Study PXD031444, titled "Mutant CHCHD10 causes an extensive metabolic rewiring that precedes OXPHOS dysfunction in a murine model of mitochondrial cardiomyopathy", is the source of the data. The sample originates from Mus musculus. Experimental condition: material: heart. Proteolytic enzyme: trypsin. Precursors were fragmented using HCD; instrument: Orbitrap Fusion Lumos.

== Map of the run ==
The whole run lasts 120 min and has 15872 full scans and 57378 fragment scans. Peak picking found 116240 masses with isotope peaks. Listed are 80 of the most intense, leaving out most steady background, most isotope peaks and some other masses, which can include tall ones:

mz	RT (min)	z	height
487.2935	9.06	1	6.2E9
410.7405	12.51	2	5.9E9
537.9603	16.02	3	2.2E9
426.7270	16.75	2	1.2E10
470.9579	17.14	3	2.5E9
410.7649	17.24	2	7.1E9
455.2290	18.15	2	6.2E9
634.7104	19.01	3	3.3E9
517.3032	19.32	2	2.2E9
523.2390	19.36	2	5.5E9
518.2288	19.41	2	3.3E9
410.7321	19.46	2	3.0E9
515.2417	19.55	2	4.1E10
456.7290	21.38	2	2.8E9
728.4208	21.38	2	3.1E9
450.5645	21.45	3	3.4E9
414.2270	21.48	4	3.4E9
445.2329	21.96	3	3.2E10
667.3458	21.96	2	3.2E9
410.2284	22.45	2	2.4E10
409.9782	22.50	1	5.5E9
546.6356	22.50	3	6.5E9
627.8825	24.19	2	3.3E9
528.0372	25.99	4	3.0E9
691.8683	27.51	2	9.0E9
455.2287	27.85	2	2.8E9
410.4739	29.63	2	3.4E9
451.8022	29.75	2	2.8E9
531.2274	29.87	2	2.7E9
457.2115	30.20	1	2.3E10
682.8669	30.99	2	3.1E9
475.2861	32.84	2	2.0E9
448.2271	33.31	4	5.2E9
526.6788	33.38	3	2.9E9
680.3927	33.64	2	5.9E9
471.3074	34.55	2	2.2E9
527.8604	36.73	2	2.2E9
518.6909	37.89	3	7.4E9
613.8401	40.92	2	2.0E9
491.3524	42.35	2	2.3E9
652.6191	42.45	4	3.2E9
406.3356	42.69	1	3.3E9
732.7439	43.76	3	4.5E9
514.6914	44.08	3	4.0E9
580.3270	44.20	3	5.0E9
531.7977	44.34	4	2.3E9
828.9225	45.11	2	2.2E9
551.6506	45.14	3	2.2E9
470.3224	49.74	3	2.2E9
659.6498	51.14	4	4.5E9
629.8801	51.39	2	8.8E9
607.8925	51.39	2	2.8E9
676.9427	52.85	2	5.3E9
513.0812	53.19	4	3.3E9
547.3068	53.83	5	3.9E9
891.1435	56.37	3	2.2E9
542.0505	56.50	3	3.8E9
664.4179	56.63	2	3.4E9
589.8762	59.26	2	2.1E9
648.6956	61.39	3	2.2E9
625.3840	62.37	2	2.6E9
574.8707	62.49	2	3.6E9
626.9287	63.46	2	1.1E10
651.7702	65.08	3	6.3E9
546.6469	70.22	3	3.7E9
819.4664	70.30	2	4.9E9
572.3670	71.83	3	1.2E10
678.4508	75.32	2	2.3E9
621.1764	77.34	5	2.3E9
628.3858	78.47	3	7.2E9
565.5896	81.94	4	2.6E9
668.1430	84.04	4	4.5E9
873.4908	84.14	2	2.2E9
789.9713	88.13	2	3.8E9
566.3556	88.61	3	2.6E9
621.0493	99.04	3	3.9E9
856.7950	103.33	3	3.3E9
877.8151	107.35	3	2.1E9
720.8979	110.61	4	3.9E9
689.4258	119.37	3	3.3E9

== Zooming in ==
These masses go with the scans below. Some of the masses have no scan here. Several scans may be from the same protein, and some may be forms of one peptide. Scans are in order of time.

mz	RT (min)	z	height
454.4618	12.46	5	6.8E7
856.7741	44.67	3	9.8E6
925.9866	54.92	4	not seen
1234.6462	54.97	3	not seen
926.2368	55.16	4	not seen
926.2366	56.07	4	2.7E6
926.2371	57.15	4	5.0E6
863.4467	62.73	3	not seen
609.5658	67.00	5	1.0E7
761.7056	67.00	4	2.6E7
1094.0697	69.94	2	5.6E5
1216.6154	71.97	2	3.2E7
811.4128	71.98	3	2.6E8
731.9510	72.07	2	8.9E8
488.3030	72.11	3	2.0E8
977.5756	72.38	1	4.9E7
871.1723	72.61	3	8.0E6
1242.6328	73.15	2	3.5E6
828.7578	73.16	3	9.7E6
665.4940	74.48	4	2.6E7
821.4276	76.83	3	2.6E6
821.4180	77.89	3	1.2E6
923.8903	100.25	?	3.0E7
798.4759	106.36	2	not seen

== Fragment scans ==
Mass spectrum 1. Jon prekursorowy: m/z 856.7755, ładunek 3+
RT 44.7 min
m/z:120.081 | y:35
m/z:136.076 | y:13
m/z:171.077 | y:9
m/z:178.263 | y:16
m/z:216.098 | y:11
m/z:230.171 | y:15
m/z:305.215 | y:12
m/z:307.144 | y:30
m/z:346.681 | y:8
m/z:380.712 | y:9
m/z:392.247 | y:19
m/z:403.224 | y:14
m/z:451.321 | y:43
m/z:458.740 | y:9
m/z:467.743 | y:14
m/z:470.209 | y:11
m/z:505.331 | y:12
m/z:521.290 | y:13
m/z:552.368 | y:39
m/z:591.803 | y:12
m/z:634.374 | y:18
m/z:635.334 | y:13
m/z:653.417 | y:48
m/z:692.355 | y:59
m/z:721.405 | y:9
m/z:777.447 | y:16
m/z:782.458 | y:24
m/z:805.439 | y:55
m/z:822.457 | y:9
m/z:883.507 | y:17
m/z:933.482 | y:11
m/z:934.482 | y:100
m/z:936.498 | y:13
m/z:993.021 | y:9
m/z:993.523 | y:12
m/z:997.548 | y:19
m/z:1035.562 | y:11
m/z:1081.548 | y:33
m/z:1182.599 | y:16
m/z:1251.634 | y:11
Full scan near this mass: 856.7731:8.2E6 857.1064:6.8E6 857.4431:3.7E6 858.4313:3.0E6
Identified fragments: 120.081 -> immonium F | 216.098 -> NT internal | 305.215 -> intact tag | 392.247 -> b1+ | 451.321 -> y1+ | 521.290 -> b2+ | 552.368 -> y2+ | 635.334 -> b3+ | 653.417 -> y3+ | 692.355 -> b4+ | 777.447 -> a5+ | 782.458 -> y4+ | 805.439 -> b5+ | 883.507 -> y5+ | 934.482 -> b6+ | 997.548 -> y6+ | 1081.548 -> b7+ | 1182.599 -> b8+
Peptide: (+304.21)-SENGLEFTSSGSANTETTK(+304.21) (confidence 90%)

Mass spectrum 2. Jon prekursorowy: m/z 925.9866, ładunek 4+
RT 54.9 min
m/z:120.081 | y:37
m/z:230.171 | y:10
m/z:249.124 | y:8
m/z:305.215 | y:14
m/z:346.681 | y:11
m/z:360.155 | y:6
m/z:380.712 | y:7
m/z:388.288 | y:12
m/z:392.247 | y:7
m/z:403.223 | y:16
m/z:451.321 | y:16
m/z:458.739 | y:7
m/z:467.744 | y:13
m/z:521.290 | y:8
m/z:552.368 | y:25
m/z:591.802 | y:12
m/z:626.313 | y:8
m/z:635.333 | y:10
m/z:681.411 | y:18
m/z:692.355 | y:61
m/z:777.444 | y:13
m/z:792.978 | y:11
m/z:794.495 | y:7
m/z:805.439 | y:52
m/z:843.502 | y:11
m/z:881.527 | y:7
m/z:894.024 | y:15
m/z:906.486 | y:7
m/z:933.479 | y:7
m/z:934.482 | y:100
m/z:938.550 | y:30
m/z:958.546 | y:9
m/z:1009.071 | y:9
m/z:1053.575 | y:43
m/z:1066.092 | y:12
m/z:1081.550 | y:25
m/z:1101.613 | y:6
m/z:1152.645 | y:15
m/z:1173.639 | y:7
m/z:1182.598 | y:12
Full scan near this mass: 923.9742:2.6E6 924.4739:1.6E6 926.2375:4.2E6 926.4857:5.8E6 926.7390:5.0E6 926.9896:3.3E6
Compared with scan 1, the neutral mass is about 1132.61 Da heavier. Recurring here: that scan's b3+, b4+, b5+, b6+, b7+, b8+, y1+ and y2+.
Identified fragments: 120.081 -> immonium F | 249.124 -> FT internal | 305.215 -> intact tag | 392.247 -> b1+ | 451.321 -> y1+ | 521.290 -> b2+ | 552.368 -> y2+ | 635.333 -> b3+ | 681.411 -> y3+ | 692.355 -> b4+ | 777.444 -> a5+ | 794.495 -> y4+ | 805.439 -> b5+ | 881.527 -> y5+ | 906.486 -> a6+ | 934.482 -> b6+ | 938.550 -> y6+ | 1081.550 -> b7+ | 1182.598 -> b8+
Peptide: (+304.21)-SENGLEFTSSGSANTETTK(+304.21)VNGSLETK(+304.21) (confidence 99%)

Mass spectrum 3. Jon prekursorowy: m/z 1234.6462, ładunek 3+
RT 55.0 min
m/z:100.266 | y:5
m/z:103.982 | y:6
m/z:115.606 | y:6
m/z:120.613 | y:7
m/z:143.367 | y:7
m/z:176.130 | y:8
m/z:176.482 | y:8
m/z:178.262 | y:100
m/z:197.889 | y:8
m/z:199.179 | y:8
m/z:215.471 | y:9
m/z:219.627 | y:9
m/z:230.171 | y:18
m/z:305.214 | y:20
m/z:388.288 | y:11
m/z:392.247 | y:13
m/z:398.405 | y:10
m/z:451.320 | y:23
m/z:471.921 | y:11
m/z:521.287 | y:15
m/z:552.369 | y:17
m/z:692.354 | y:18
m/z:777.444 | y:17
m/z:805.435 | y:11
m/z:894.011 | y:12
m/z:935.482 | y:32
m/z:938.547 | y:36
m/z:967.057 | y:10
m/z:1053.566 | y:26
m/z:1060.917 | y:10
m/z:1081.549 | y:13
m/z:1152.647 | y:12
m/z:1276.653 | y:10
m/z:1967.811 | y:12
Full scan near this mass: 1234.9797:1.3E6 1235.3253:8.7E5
Relative to scan 2, this peptide measures about 1.00 Da heavier. Recurring here: scan 2's b1+, b2+, b4+, b5+, b7+, y1+, y2+ and y6+.
Identified fragments: 305.214 -> intact tag | 392.247 -> b1+ | 451.320 -> y1+ | 521.287 -> b2+ | 552.369 -> y2+ | 692.354 -> b4+ | 777.444 -> a5+ | 805.435 -> b5+ | 894.011 -> y11++ | 938.547 -> y6+ | 1053.566 -> y7+ | 1081.549 -> b7+ | 1152.647 -> y8+
Peptide: (+304.21)-SENGLEFTSSGSANTETTK(+304.21)VN(+0.98)GSLETK(+304.21) (confidence 90%)

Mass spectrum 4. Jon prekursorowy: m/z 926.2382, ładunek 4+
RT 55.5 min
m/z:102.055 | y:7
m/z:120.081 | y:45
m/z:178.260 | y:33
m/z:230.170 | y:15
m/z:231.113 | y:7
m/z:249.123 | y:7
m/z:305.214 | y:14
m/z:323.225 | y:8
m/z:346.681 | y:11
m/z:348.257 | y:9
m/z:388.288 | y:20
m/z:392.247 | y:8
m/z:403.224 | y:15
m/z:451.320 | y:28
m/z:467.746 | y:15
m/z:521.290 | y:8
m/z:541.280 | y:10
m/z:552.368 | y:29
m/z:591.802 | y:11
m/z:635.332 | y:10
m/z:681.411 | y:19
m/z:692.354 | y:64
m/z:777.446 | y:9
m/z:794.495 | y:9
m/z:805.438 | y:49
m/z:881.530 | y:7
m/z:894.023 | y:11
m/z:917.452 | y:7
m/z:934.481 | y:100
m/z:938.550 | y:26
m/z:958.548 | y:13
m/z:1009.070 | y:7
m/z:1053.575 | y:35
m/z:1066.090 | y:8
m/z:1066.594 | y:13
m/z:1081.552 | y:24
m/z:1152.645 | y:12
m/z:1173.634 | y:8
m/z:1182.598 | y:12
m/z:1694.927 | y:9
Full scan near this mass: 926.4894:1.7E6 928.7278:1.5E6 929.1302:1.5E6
The same neutral mass as scan 3, in a different charge state. Shared peaks include that scan's b5+, b7+, y1+, y2+, y6+, y7+, y8+ and y11++.
Identified fragments: 102.055 -> immonium E | 120.081 -> immonium F | 231.113 -> FT-H2O internal | 249.123 -> FT internal | 305.214 -> intact tag | 392.247 -> b1+ | 451.320 -> y1+ | 521.290 -> b2+ | 552.368 -> y2+ | 635.332 -> b3+ | 681.411 -> y3+ | 692.354 -> b4+ | 777.446 -> a5+ | 794.495 -> y4+ | 805.438 -> b5+ | 881.530 -> y5+ | 894.023 -> y11++ | 917.452 -> b6-NH3+ | 934.481 -> b6+ | 938.550 -> y6+ | 958.548 -> y12++ | 1009.070 -> y13++ | 1053.575 -> y7+ | 1066.090 -> y14++ | 1066.594 -> y14++ M+1 | 1081.552 -> b7+ | 1152.645 -> y8+ | 1173.634 -> y17++ | 1182.598 -> b8+
Peptide: (+304.21)-SENGLEFTSSGSANTETTK(+304.21)VN(+0.98)GSLETK(+304.21) (confidence 99%)

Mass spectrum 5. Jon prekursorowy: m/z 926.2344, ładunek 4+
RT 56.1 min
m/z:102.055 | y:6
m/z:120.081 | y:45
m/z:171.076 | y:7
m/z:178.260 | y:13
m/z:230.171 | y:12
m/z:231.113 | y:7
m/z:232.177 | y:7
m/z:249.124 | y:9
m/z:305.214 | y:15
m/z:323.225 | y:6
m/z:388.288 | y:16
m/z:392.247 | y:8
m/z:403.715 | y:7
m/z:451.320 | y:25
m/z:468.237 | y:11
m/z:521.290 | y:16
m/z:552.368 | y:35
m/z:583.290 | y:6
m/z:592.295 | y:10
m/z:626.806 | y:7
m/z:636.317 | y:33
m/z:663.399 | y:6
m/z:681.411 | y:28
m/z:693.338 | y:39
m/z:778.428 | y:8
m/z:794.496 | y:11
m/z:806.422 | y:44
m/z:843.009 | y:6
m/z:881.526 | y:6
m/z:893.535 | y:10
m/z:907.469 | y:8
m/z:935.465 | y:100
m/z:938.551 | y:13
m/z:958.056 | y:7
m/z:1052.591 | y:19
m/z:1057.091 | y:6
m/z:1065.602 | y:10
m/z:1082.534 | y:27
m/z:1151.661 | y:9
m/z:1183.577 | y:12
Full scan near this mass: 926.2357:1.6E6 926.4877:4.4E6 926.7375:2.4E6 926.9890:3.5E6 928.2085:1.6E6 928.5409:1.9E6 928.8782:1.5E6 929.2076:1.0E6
Same neutral mass as scan 3, in a different charge state. A modification may sit on another residue here, which would move the fragments between the two sites. Recurring here: scan 3's b1+, b2+, y1+, y2+ and y6+.
Identified fragments: 102.055 -> immonium E | 120.081 -> immonium F | 231.113 -> FT-H2O internal | 249.124 -> FT internal | 305.214 -> intact tag | 392.247 -> b1+ | 451.320 -> y1+ | 521.290 -> b2+ | 552.368 -> y2+ | 636.317 -> b3+ | 663.399 -> y3-H2O+ | 681.411 -> y3+ | 693.338 -> b4+ | 778.428 -> a5+ | 794.496 -> y4+ | 806.422 -> b5+ | 843.009 -> y10++ | 881.526 -> y5+ | 893.535 -> y11++ | 907.469 -> a6+ | 935.465 -> b6+ | 938.551 -> y6+ | 958.056 -> y12++ | 1052.591 -> y7+ | 1057.091 -> y14-NH3++ | 1065.602 -> y14++ | 1082.534 -> b7+ | 1151.661 -> y8+ | 1183.577 -> b8+
Peptide: (+304.21)-SEN(+0.98)GLEFTSSGSANTETTK(+304.21)VNGSLETK(+304.21) (confidence 99%)

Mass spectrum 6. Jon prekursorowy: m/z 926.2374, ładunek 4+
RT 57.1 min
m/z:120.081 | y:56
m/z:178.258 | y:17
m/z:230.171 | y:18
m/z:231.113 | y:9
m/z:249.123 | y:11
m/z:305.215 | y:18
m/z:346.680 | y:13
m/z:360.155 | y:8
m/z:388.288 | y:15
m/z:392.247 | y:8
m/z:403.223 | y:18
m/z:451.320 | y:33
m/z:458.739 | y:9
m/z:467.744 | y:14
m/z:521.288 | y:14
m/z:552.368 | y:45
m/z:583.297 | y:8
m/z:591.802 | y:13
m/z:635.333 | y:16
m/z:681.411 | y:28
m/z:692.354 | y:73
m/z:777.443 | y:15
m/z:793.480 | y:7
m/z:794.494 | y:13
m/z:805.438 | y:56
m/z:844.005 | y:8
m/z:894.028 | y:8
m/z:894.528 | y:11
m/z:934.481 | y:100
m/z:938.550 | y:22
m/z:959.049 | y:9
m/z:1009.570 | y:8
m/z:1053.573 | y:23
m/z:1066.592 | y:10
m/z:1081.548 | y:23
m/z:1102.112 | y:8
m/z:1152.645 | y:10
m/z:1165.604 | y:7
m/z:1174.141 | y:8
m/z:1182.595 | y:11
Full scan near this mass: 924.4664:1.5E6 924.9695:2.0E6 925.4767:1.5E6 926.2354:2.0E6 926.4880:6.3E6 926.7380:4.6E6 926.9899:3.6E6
The same precursor as scan 4, but 2 min later. Shared peaks include that scan's y1+, y2+, y3+, y4+, y6+, y7+, y8+ and y11++.
Identified fragments: 120.081 -> immonium F | 231.113 -> FT-H2O internal | 249.123 -> FT internal | 305.215 -> intact tag | 392.247 -> b1+ | 451.320 -> y1+ | 521.288 -> b2+ | 552.368 -> y2+ | 635.333 -> b3+ | 681.411 -> y3+ | 692.354 -> b4+ | 777.443 -> a5+ | 794.494 -> y4+ | 805.438 -> b5+ | 894.028 -> y11++ | 894.528 -> y11++ M+1 | 934.481 -> b6+ | 938.550 -> y6+ | 1053.573 -> y7+ | 1081.548 -> b7+ | 1152.645 -> y8+ | 1182.595 -> b8+
Peptide: (+304.21)-SENGLEFTSSGSANTETTK(+304.21)VN(+0.98)GSLETK(+304.21) (confidence 99%)

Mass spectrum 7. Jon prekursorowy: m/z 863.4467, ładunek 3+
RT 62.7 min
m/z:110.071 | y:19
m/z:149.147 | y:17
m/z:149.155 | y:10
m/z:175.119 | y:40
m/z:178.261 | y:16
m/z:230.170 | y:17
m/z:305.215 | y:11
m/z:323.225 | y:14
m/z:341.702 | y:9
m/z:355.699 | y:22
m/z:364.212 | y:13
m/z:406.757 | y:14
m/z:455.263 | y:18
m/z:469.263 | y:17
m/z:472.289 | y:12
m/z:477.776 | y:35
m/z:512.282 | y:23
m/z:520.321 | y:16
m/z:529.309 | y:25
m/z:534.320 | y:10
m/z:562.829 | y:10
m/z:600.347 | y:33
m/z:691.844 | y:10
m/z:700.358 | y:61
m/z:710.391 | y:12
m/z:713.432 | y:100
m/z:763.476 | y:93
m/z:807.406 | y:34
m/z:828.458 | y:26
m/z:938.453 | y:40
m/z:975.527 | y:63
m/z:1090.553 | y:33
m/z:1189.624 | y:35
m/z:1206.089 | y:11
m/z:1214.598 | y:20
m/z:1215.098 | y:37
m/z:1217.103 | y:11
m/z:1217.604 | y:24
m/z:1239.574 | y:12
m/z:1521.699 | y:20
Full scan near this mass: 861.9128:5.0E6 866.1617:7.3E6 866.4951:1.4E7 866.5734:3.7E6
Identified fragments: 110.071 -> immonium H | 175.119 -> y1+ | 305.215 -> intact tag | 355.699 -> b3-NH3++ | 364.212 -> b3++ | 455.263 -> y4-NH3+ | 469.263 -> b5-NH3++ | 472.289 -> y4+ | 477.776 -> b5++ | 512.282 -> y5-NH3+ | 529.309 -> y5+ | 534.320 -> b6++ | 562.829 -> b7++ | 600.347 -> y6+ | 691.844 -> b9-NH3++ | 700.358 -> b9++ | 710.391 -> b3-NH3+ | 713.432 -> y7+ | 807.406 -> b11++ | 828.458 -> y8+ | 938.453 -> b13++ | 975.527 -> y9+ | 1090.553 -> y10+ | 1189.624 -> y11+ | 1521.699 -> y14+
Peptide: (+304.21)-REHINLGC(+57.02)DVDFDIAGPSIR (confidence 99%)

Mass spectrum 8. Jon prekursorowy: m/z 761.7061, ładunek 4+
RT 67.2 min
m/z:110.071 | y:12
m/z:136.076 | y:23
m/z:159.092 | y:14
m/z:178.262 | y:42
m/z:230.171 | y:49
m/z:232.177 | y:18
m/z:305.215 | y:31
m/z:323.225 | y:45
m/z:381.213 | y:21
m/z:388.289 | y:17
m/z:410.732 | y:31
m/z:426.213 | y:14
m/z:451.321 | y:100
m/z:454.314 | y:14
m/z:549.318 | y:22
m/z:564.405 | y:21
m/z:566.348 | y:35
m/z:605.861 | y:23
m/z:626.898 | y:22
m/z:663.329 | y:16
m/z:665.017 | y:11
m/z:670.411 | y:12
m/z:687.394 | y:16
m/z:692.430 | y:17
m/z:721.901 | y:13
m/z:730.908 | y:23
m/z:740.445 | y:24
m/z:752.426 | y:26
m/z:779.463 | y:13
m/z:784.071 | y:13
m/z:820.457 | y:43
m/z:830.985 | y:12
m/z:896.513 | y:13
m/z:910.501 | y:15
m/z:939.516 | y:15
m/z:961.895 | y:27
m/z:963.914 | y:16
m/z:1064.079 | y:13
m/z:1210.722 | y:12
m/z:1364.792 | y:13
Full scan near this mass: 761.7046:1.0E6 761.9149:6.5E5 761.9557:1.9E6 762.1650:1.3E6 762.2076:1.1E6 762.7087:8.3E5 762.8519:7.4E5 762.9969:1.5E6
Identified fragments: 305.215 -> intact tag | 451.321 -> y1+ | 454.314 -> b3++ | 626.898 -> y6++ | 670.411 -> y7++ | 692.430 -> b7++ | 779.463 -> b9++ | 830.985 -> y10++ | 896.513 -> b11++
Peptide: (+304.21)-GLK(+304.21)LTFDSSFSPNTGK(+304.21)K(+304.21) (confidence 90%)

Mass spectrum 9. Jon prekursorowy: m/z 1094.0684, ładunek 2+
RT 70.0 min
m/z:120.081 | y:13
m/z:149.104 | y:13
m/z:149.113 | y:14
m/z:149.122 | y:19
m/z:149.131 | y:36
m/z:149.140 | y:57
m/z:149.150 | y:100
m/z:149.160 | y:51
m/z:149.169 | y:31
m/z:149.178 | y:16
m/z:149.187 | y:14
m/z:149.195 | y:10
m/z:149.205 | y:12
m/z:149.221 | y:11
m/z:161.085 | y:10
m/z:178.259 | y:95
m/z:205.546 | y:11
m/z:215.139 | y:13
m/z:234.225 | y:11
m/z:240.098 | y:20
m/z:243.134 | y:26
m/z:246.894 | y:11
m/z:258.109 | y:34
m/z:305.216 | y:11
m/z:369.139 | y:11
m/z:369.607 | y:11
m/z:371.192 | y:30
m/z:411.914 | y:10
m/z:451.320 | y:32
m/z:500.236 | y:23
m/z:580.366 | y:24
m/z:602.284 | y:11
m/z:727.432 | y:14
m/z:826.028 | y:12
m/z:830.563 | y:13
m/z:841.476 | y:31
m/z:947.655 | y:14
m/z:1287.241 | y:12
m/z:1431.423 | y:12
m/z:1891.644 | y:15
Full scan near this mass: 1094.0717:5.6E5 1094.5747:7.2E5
Identified fragments: 120.081 -> immonium F | 215.139 -> a2+ | 243.134 -> b2+ | 305.216 -> intact tag | 371.192 -> b3+ | 451.320 -> y1+ | 500.236 -> b4+ | 580.366 -> y2+ | 727.432 -> y3+ | 841.476 -> y4+
Peptide: LEQELFSGGNTGINFEK(+304.21) (confidence 90%)

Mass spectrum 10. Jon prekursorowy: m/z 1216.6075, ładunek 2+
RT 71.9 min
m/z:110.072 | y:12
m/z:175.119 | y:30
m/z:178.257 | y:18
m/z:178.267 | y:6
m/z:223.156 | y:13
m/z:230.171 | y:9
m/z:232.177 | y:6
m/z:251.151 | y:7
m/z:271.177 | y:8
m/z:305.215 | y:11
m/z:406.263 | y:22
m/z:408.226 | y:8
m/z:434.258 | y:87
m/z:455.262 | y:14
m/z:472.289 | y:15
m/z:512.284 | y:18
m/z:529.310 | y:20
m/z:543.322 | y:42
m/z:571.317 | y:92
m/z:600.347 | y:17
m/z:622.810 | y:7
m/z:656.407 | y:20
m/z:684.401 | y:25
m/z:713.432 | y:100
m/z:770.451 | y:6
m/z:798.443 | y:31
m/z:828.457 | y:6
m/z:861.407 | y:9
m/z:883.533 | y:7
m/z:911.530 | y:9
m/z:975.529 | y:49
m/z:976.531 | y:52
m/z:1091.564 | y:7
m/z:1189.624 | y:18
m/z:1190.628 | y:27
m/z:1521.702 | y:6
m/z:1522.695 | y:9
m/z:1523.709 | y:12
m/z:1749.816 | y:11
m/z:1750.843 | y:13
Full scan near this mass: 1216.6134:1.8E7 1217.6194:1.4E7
Compared with scan 7, this peptide measures about 156.12 Da lighter. The peaks in common include scan 7's y4+, y5+, y6+, y7+, y8+, y9+, y11+ and y14+.
Identified fragments: 110.072 -> immonium H | 175.119 -> y1+ | 223.156 -> HI-CO internal | 251.151 -> HI internal | 271.177 -> y2-NH3+ | 305.215 -> intact tag | 406.263 -> a1+ | 434.258 -> b1+ | 455.262 -> y4-NH3+ | 472.289 -> y4+ | 512.284 -> y5-NH3+ | 529.310 -> y5+ | 543.322 -> a2+ | 571.317 -> b2+ | 600.347 -> y6+ | 656.407 -> a3+ | 684.401 -> b3+ | 713.432 -> y7+ | 770.451 -> a4+ | 798.443 -> b4+ | 828.457 -> y8+ | 883.533 -> a5+ | 911.530 -> b5+ | 975.529 -> y9+ | 976.531 -> y9+ M+1 | 1189.624 -> y11+ | 1521.702 -> y14+ | 1522.695 -> y14+ M+1 | 1523.709 -> y14+ M+2
Peptide: (+304.21)-EHINLGC(+57.02)DVDFDIAGPSIR (confidence 90%)

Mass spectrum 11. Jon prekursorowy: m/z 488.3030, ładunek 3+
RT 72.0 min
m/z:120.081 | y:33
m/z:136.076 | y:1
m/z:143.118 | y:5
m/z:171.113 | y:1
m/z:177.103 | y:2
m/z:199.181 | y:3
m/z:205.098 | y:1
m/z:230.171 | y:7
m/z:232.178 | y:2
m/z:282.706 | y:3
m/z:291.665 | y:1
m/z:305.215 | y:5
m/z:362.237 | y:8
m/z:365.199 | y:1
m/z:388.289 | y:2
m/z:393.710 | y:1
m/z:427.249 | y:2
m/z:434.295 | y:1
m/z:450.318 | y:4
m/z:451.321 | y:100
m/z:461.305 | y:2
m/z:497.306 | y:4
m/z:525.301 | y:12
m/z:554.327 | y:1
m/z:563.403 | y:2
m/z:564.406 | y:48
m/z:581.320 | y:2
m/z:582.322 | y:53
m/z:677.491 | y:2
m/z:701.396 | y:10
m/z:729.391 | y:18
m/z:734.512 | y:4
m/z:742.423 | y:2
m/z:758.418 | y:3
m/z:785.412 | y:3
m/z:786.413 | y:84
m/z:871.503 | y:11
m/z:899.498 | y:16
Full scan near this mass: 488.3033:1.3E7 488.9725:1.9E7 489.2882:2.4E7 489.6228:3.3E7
Identified fragments: 120.081 -> immonium F | 136.076 -> immonium Y | 143.118 -> GL-CO internal | 171.113 -> GL internal | 177.103 -> GF-CO internal | 205.098 -> GF internal | 282.706 -> y2++ | 305.215 -> intact tag | 362.237 -> b1+ | 434.295 -> y1-NH3+ | 451.321 -> y1+ | 497.306 -> a2+ | 525.301 -> b2+ | 554.327 -> a3+ | 564.406 -> y2+ | 582.322 -> b3+ | 677.491 -> y3+ | 701.396 -> a4+ | 729.391 -> b4+ | 734.512 -> y4+ | 758.418 -> a5+ | 786.413 -> b5+ | 871.503 -> a6+ | 899.498 -> b6+
Peptide: (+304.21)-GYGFGLIK(+304.21) (confidence 99%)

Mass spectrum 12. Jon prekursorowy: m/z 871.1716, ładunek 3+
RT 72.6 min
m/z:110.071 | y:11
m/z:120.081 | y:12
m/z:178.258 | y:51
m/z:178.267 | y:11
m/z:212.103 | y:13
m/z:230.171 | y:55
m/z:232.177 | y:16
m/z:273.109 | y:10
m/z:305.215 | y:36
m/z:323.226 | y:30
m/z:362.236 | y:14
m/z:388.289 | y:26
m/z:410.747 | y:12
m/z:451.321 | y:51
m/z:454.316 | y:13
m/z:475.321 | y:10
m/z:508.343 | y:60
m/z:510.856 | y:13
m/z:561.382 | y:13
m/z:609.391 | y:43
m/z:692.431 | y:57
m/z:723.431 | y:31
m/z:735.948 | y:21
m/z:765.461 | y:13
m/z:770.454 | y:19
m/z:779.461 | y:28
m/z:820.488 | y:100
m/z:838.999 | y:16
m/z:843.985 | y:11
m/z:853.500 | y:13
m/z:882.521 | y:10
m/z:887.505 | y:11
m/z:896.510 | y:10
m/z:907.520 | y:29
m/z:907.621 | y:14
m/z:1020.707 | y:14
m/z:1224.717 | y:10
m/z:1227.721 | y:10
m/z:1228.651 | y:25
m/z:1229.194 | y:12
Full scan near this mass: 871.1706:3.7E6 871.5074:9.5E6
Compared with scan 8, the neutral mass is about 432.30 Da lighter. Recurring here: scan 8's b3++, b7++, b9++, b11++ and y1+. Moved by the same mass, divided by the ion's charge: that scan's y6++ to 410.747 (y5++ here).
Identified fragments: 120.081 -> immonium F | 212.103 -> PN internal | 305.215 -> intact tag | 362.236 -> b1+ | 410.747 -> y5++ | 451.321 -> y1+ | 454.316 -> b3++ | 475.321 -> b2+ | 508.343 -> y2+ | 510.856 -> b4++ | 561.382 -> b5++ | 609.391 -> y3+ | 692.431 -> b7++ | 723.431 -> y4+ | 735.948 -> b8++ | 770.454 -> b9-H2O++ | 779.461 -> b9++ | 820.488 -> y5+ | 843.985 -> b10-H2O++ | 887.505 -> b11-H2O++ | 896.510 -> b11++ | 907.520 -> y6+ | 907.621 -> b3+ | 1020.707 -> b4+ | 1228.651 -> y9+
Peptide: (+304.21)-GLK(+304.21)LTFDSSFSPNTGK(+304.21) (confidence 99%)

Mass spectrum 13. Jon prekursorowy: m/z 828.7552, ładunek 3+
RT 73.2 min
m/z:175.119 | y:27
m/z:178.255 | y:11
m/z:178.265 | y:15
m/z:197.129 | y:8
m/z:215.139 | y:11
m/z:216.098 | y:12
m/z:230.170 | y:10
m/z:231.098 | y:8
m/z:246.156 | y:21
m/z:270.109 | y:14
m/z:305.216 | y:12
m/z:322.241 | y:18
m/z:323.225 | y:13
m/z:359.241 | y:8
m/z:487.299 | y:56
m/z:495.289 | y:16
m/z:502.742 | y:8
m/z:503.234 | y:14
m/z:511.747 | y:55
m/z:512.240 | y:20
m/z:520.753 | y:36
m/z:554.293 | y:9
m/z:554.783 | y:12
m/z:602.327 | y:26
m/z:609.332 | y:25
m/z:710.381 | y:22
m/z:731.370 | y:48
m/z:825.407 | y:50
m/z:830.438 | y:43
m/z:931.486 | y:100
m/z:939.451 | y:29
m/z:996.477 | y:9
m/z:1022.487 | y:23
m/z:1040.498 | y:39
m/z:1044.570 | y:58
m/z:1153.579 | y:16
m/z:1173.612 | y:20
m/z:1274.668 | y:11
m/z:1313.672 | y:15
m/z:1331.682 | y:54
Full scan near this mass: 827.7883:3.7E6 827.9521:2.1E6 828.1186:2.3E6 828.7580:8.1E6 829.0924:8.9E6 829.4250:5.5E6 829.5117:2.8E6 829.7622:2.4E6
Identified fragments: 175.119 -> y1+ | 197.129 -> TL-H2O internal | 215.139 -> TL internal | 216.098 -> NT internal | 231.098 -> TE internal | 246.156 -> y2+ | 305.216 -> intact tag | 359.241 -> y3+ | 487.299 -> y4+ | 495.289 -> b1+ | 602.327 -> y5+ | 609.332 -> b2+ | 710.381 -> b3+ | 731.370 -> y6+ | 825.407 -> b4+ | 830.438 -> y7+ | 931.486 -> y8+ | 939.451 -> b5+ | 1022.487 -> b6-H2O+ | 1040.498 -> b6+ | 1044.570 -> y9+ | 1153.579 -> b7+ | 1173.612 -> y10+ | 1274.668 -> y11+ | 1313.672 -> y12-H2O+ | 1331.682 -> y12+
Peptide: (+304.21)-W(+3.99)NTDNTLGTEITVEDQLAR (confidence 90%)

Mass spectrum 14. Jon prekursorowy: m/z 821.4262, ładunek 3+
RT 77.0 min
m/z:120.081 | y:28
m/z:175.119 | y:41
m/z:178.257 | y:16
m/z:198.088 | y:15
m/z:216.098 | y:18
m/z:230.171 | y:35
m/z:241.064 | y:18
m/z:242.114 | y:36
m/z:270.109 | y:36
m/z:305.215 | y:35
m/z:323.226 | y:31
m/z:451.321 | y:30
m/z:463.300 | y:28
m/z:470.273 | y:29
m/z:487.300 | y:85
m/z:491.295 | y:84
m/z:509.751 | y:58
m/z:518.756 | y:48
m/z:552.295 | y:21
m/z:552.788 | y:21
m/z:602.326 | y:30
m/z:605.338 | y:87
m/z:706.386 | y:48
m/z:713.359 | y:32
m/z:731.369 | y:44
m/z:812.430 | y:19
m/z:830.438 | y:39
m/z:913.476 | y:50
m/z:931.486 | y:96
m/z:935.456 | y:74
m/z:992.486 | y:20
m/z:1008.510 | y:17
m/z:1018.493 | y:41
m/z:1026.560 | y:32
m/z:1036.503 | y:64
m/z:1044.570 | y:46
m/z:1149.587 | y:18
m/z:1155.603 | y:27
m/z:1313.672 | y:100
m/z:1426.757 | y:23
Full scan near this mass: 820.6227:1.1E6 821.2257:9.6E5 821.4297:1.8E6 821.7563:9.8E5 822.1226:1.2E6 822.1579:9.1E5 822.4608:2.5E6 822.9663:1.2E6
Identified fragments: -
Peptide: unidentified

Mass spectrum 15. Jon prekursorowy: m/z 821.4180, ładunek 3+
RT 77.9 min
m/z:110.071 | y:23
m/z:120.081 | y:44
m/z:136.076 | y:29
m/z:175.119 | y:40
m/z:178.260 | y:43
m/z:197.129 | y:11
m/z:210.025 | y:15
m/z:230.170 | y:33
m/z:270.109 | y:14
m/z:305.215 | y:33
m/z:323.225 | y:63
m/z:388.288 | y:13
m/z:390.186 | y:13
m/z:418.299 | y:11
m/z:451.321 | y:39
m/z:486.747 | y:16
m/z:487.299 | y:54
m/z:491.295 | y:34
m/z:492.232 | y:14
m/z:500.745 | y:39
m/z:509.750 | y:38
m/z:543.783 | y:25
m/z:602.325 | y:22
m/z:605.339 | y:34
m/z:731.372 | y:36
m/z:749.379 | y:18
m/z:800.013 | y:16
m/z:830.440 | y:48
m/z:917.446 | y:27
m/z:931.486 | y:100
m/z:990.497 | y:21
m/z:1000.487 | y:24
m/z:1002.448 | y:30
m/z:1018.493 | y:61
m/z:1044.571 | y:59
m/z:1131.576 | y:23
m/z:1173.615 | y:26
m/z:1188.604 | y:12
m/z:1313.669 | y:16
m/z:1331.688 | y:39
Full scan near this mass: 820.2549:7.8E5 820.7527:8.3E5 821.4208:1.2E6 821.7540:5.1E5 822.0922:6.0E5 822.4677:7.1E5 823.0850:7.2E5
Identified fragments: 175.119 -> y1+ | 305.215 -> intact tag | 487.299 -> y4+ | 491.295 -> b1+ | 602.325 -> y5+ | 605.339 -> b2+ | 731.372 -> y6+ | 830.440 -> y7+ | 917.446 -> b5+ | 931.486 -> y8+ | 990.497 -> a6+ | 1000.487 -> b6-H2O+ | 1018.493 -> b6+ | 1044.571 -> y9+ | 1131.576 -> b7+ | 1173.615 -> y10+ | 1188.604 -> b8+ | 1313.669 -> y12-H2O+ | 1331.688 -> y12+
Peptide: (+304.21)-WNTD(-18.01)NTLGTEITVEDQLAR (confidence 50%) or (+304.21)-WNT(-18.01)DNTLGTEITVEDQLAR (confidence 40%) or none of these (confidence 10%)
The site of the modification is ambiguous.

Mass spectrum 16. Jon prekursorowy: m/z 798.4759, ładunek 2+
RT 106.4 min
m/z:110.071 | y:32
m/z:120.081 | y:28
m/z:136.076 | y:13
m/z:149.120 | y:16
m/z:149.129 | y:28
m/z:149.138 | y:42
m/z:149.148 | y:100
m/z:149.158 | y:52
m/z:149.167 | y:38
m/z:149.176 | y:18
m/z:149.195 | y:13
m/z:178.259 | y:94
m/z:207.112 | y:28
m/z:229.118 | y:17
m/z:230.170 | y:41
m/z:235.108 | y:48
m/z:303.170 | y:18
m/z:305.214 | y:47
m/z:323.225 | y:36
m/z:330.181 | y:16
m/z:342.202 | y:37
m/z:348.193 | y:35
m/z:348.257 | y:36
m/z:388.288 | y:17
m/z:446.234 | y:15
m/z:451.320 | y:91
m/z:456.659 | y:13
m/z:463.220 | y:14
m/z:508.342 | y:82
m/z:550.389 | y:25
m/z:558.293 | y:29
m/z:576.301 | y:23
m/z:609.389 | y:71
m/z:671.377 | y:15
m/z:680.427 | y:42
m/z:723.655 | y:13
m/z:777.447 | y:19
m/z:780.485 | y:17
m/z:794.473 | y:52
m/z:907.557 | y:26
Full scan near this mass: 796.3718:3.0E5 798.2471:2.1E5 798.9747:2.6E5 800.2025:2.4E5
Identified fragments: 120.081 -> immonium F | 207.112 -> a2+ | 229.118 -> LD internal | 235.108 -> b2+ | 305.214 -> intact tag | 330.181 -> b3-H2O+ | 342.202 -> LLD internal | 348.193 -> b3+ | 451.320 -> y1+ | 508.342 -> y2+ | 558.293 -> b5-H2O+ | 576.301 -> b5+ | 609.389 -> y3+ | 671.377 -> b6-H2O+ | 680.427 -> y4+ | 777.447 -> y5-NH3+ | 794.473 -> y5+ | 907.557 -> y6+
Peptide: SFLLDLLNATGK(+304.21) (confidence 99%)

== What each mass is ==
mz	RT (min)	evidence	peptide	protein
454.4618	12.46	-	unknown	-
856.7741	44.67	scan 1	(+304.21)-SENGLEFTSSGSANTETTK(+304.21)	Vdac1
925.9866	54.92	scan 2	(+304.21)-SENGLEFTSSGSANTETTK(+304.21)VNGSLETK(+304.21)	Vdac1
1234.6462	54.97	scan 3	(+304.21)-SENGLEFTSSGSANTETTK(+304.21)VN(+0.98)GSLETK(+304.21)	Vdac1
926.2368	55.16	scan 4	(+304.21)-SENGLEFTSSGSANTETTK(+304.21)VN(+0.98)GSLETK(+304.21)	Vdac1
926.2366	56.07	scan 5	(+304.21)-SEN(+0.98)GLEFTSSGSANTETTK(+304.21)VNGSLETK(+304.21)	Vdac1
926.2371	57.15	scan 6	(+304.21)-SENGLEFTSSGSANTETTK(+304.21)VN(+0.98)GSLETK(+304.21)	Vdac1
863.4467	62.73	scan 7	(+304.21)-REHINLGC(+57.02)DVDFDIAGPSIR	Vdac1
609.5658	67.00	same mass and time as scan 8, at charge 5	(+304.21)-GLK(+304.21)LTFDSSFSPNTGK(+304.21)K(+304.21)	Vdac1
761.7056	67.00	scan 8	(+304.21)-GLK(+304.21)LTFDSSFSPNTGK(+304.21)K(+304.21)	Vdac1
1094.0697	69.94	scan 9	LEQELFSGGNTGINFEK(+304.21)	Ddx3y (or a close relative)
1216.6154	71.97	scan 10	(+304.21)-EHINLGC(+57.02)DVDFDIAGPSIR	Vdac1
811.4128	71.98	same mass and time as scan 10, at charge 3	(+304.21)-EHINLGC(+57.02)DVDFDIAGPSIR	Vdac1
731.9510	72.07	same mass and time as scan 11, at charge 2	(+304.21)-GYGFGLIK(+304.21)	Vdac1
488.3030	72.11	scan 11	(+304.21)-GYGFGLIK(+304.21)	Vdac1
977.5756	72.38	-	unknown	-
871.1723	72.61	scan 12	(+304.21)-GLK(+304.21)LTFDSSFSPNTGK(+304.21)	Vdac1
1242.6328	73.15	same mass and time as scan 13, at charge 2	(+304.21)-W(+3.99)NTDNTLGTEITVEDQLAR	Vdac1
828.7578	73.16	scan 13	(+304.21)-W(+3.99)NTDNTLGTEITVEDQLAR	Vdac1
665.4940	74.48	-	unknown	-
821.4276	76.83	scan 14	unknown	-
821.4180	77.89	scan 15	(+304.21)-WNTD(-18.01)NTLGTEITVEDQLAR (site uncertain)	Vdac1
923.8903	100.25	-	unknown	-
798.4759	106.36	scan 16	SFLLDLLNATGK(+304.21)	Ddx3y (or a close relative)

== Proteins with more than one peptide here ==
- Scans 1, 2, 3, 4, 5, 6, 7, 8, 10, 11, 12, 13 and 15: 8 peptides of Non-selective voltage-gated ion channel VDAC1 (Vdac1, Q60932). These scans cover residues 34-41, 48-74, 88-123 and 133-152 of its 296 residues.
- Scans 9 and 16: 2 peptides of ATP-dependent RNA helicase DDX3Y (Ddx3y, Q62095). These scans cover residues 145-161 and 428-439 of its 658 residues. Each could also come from a close relative.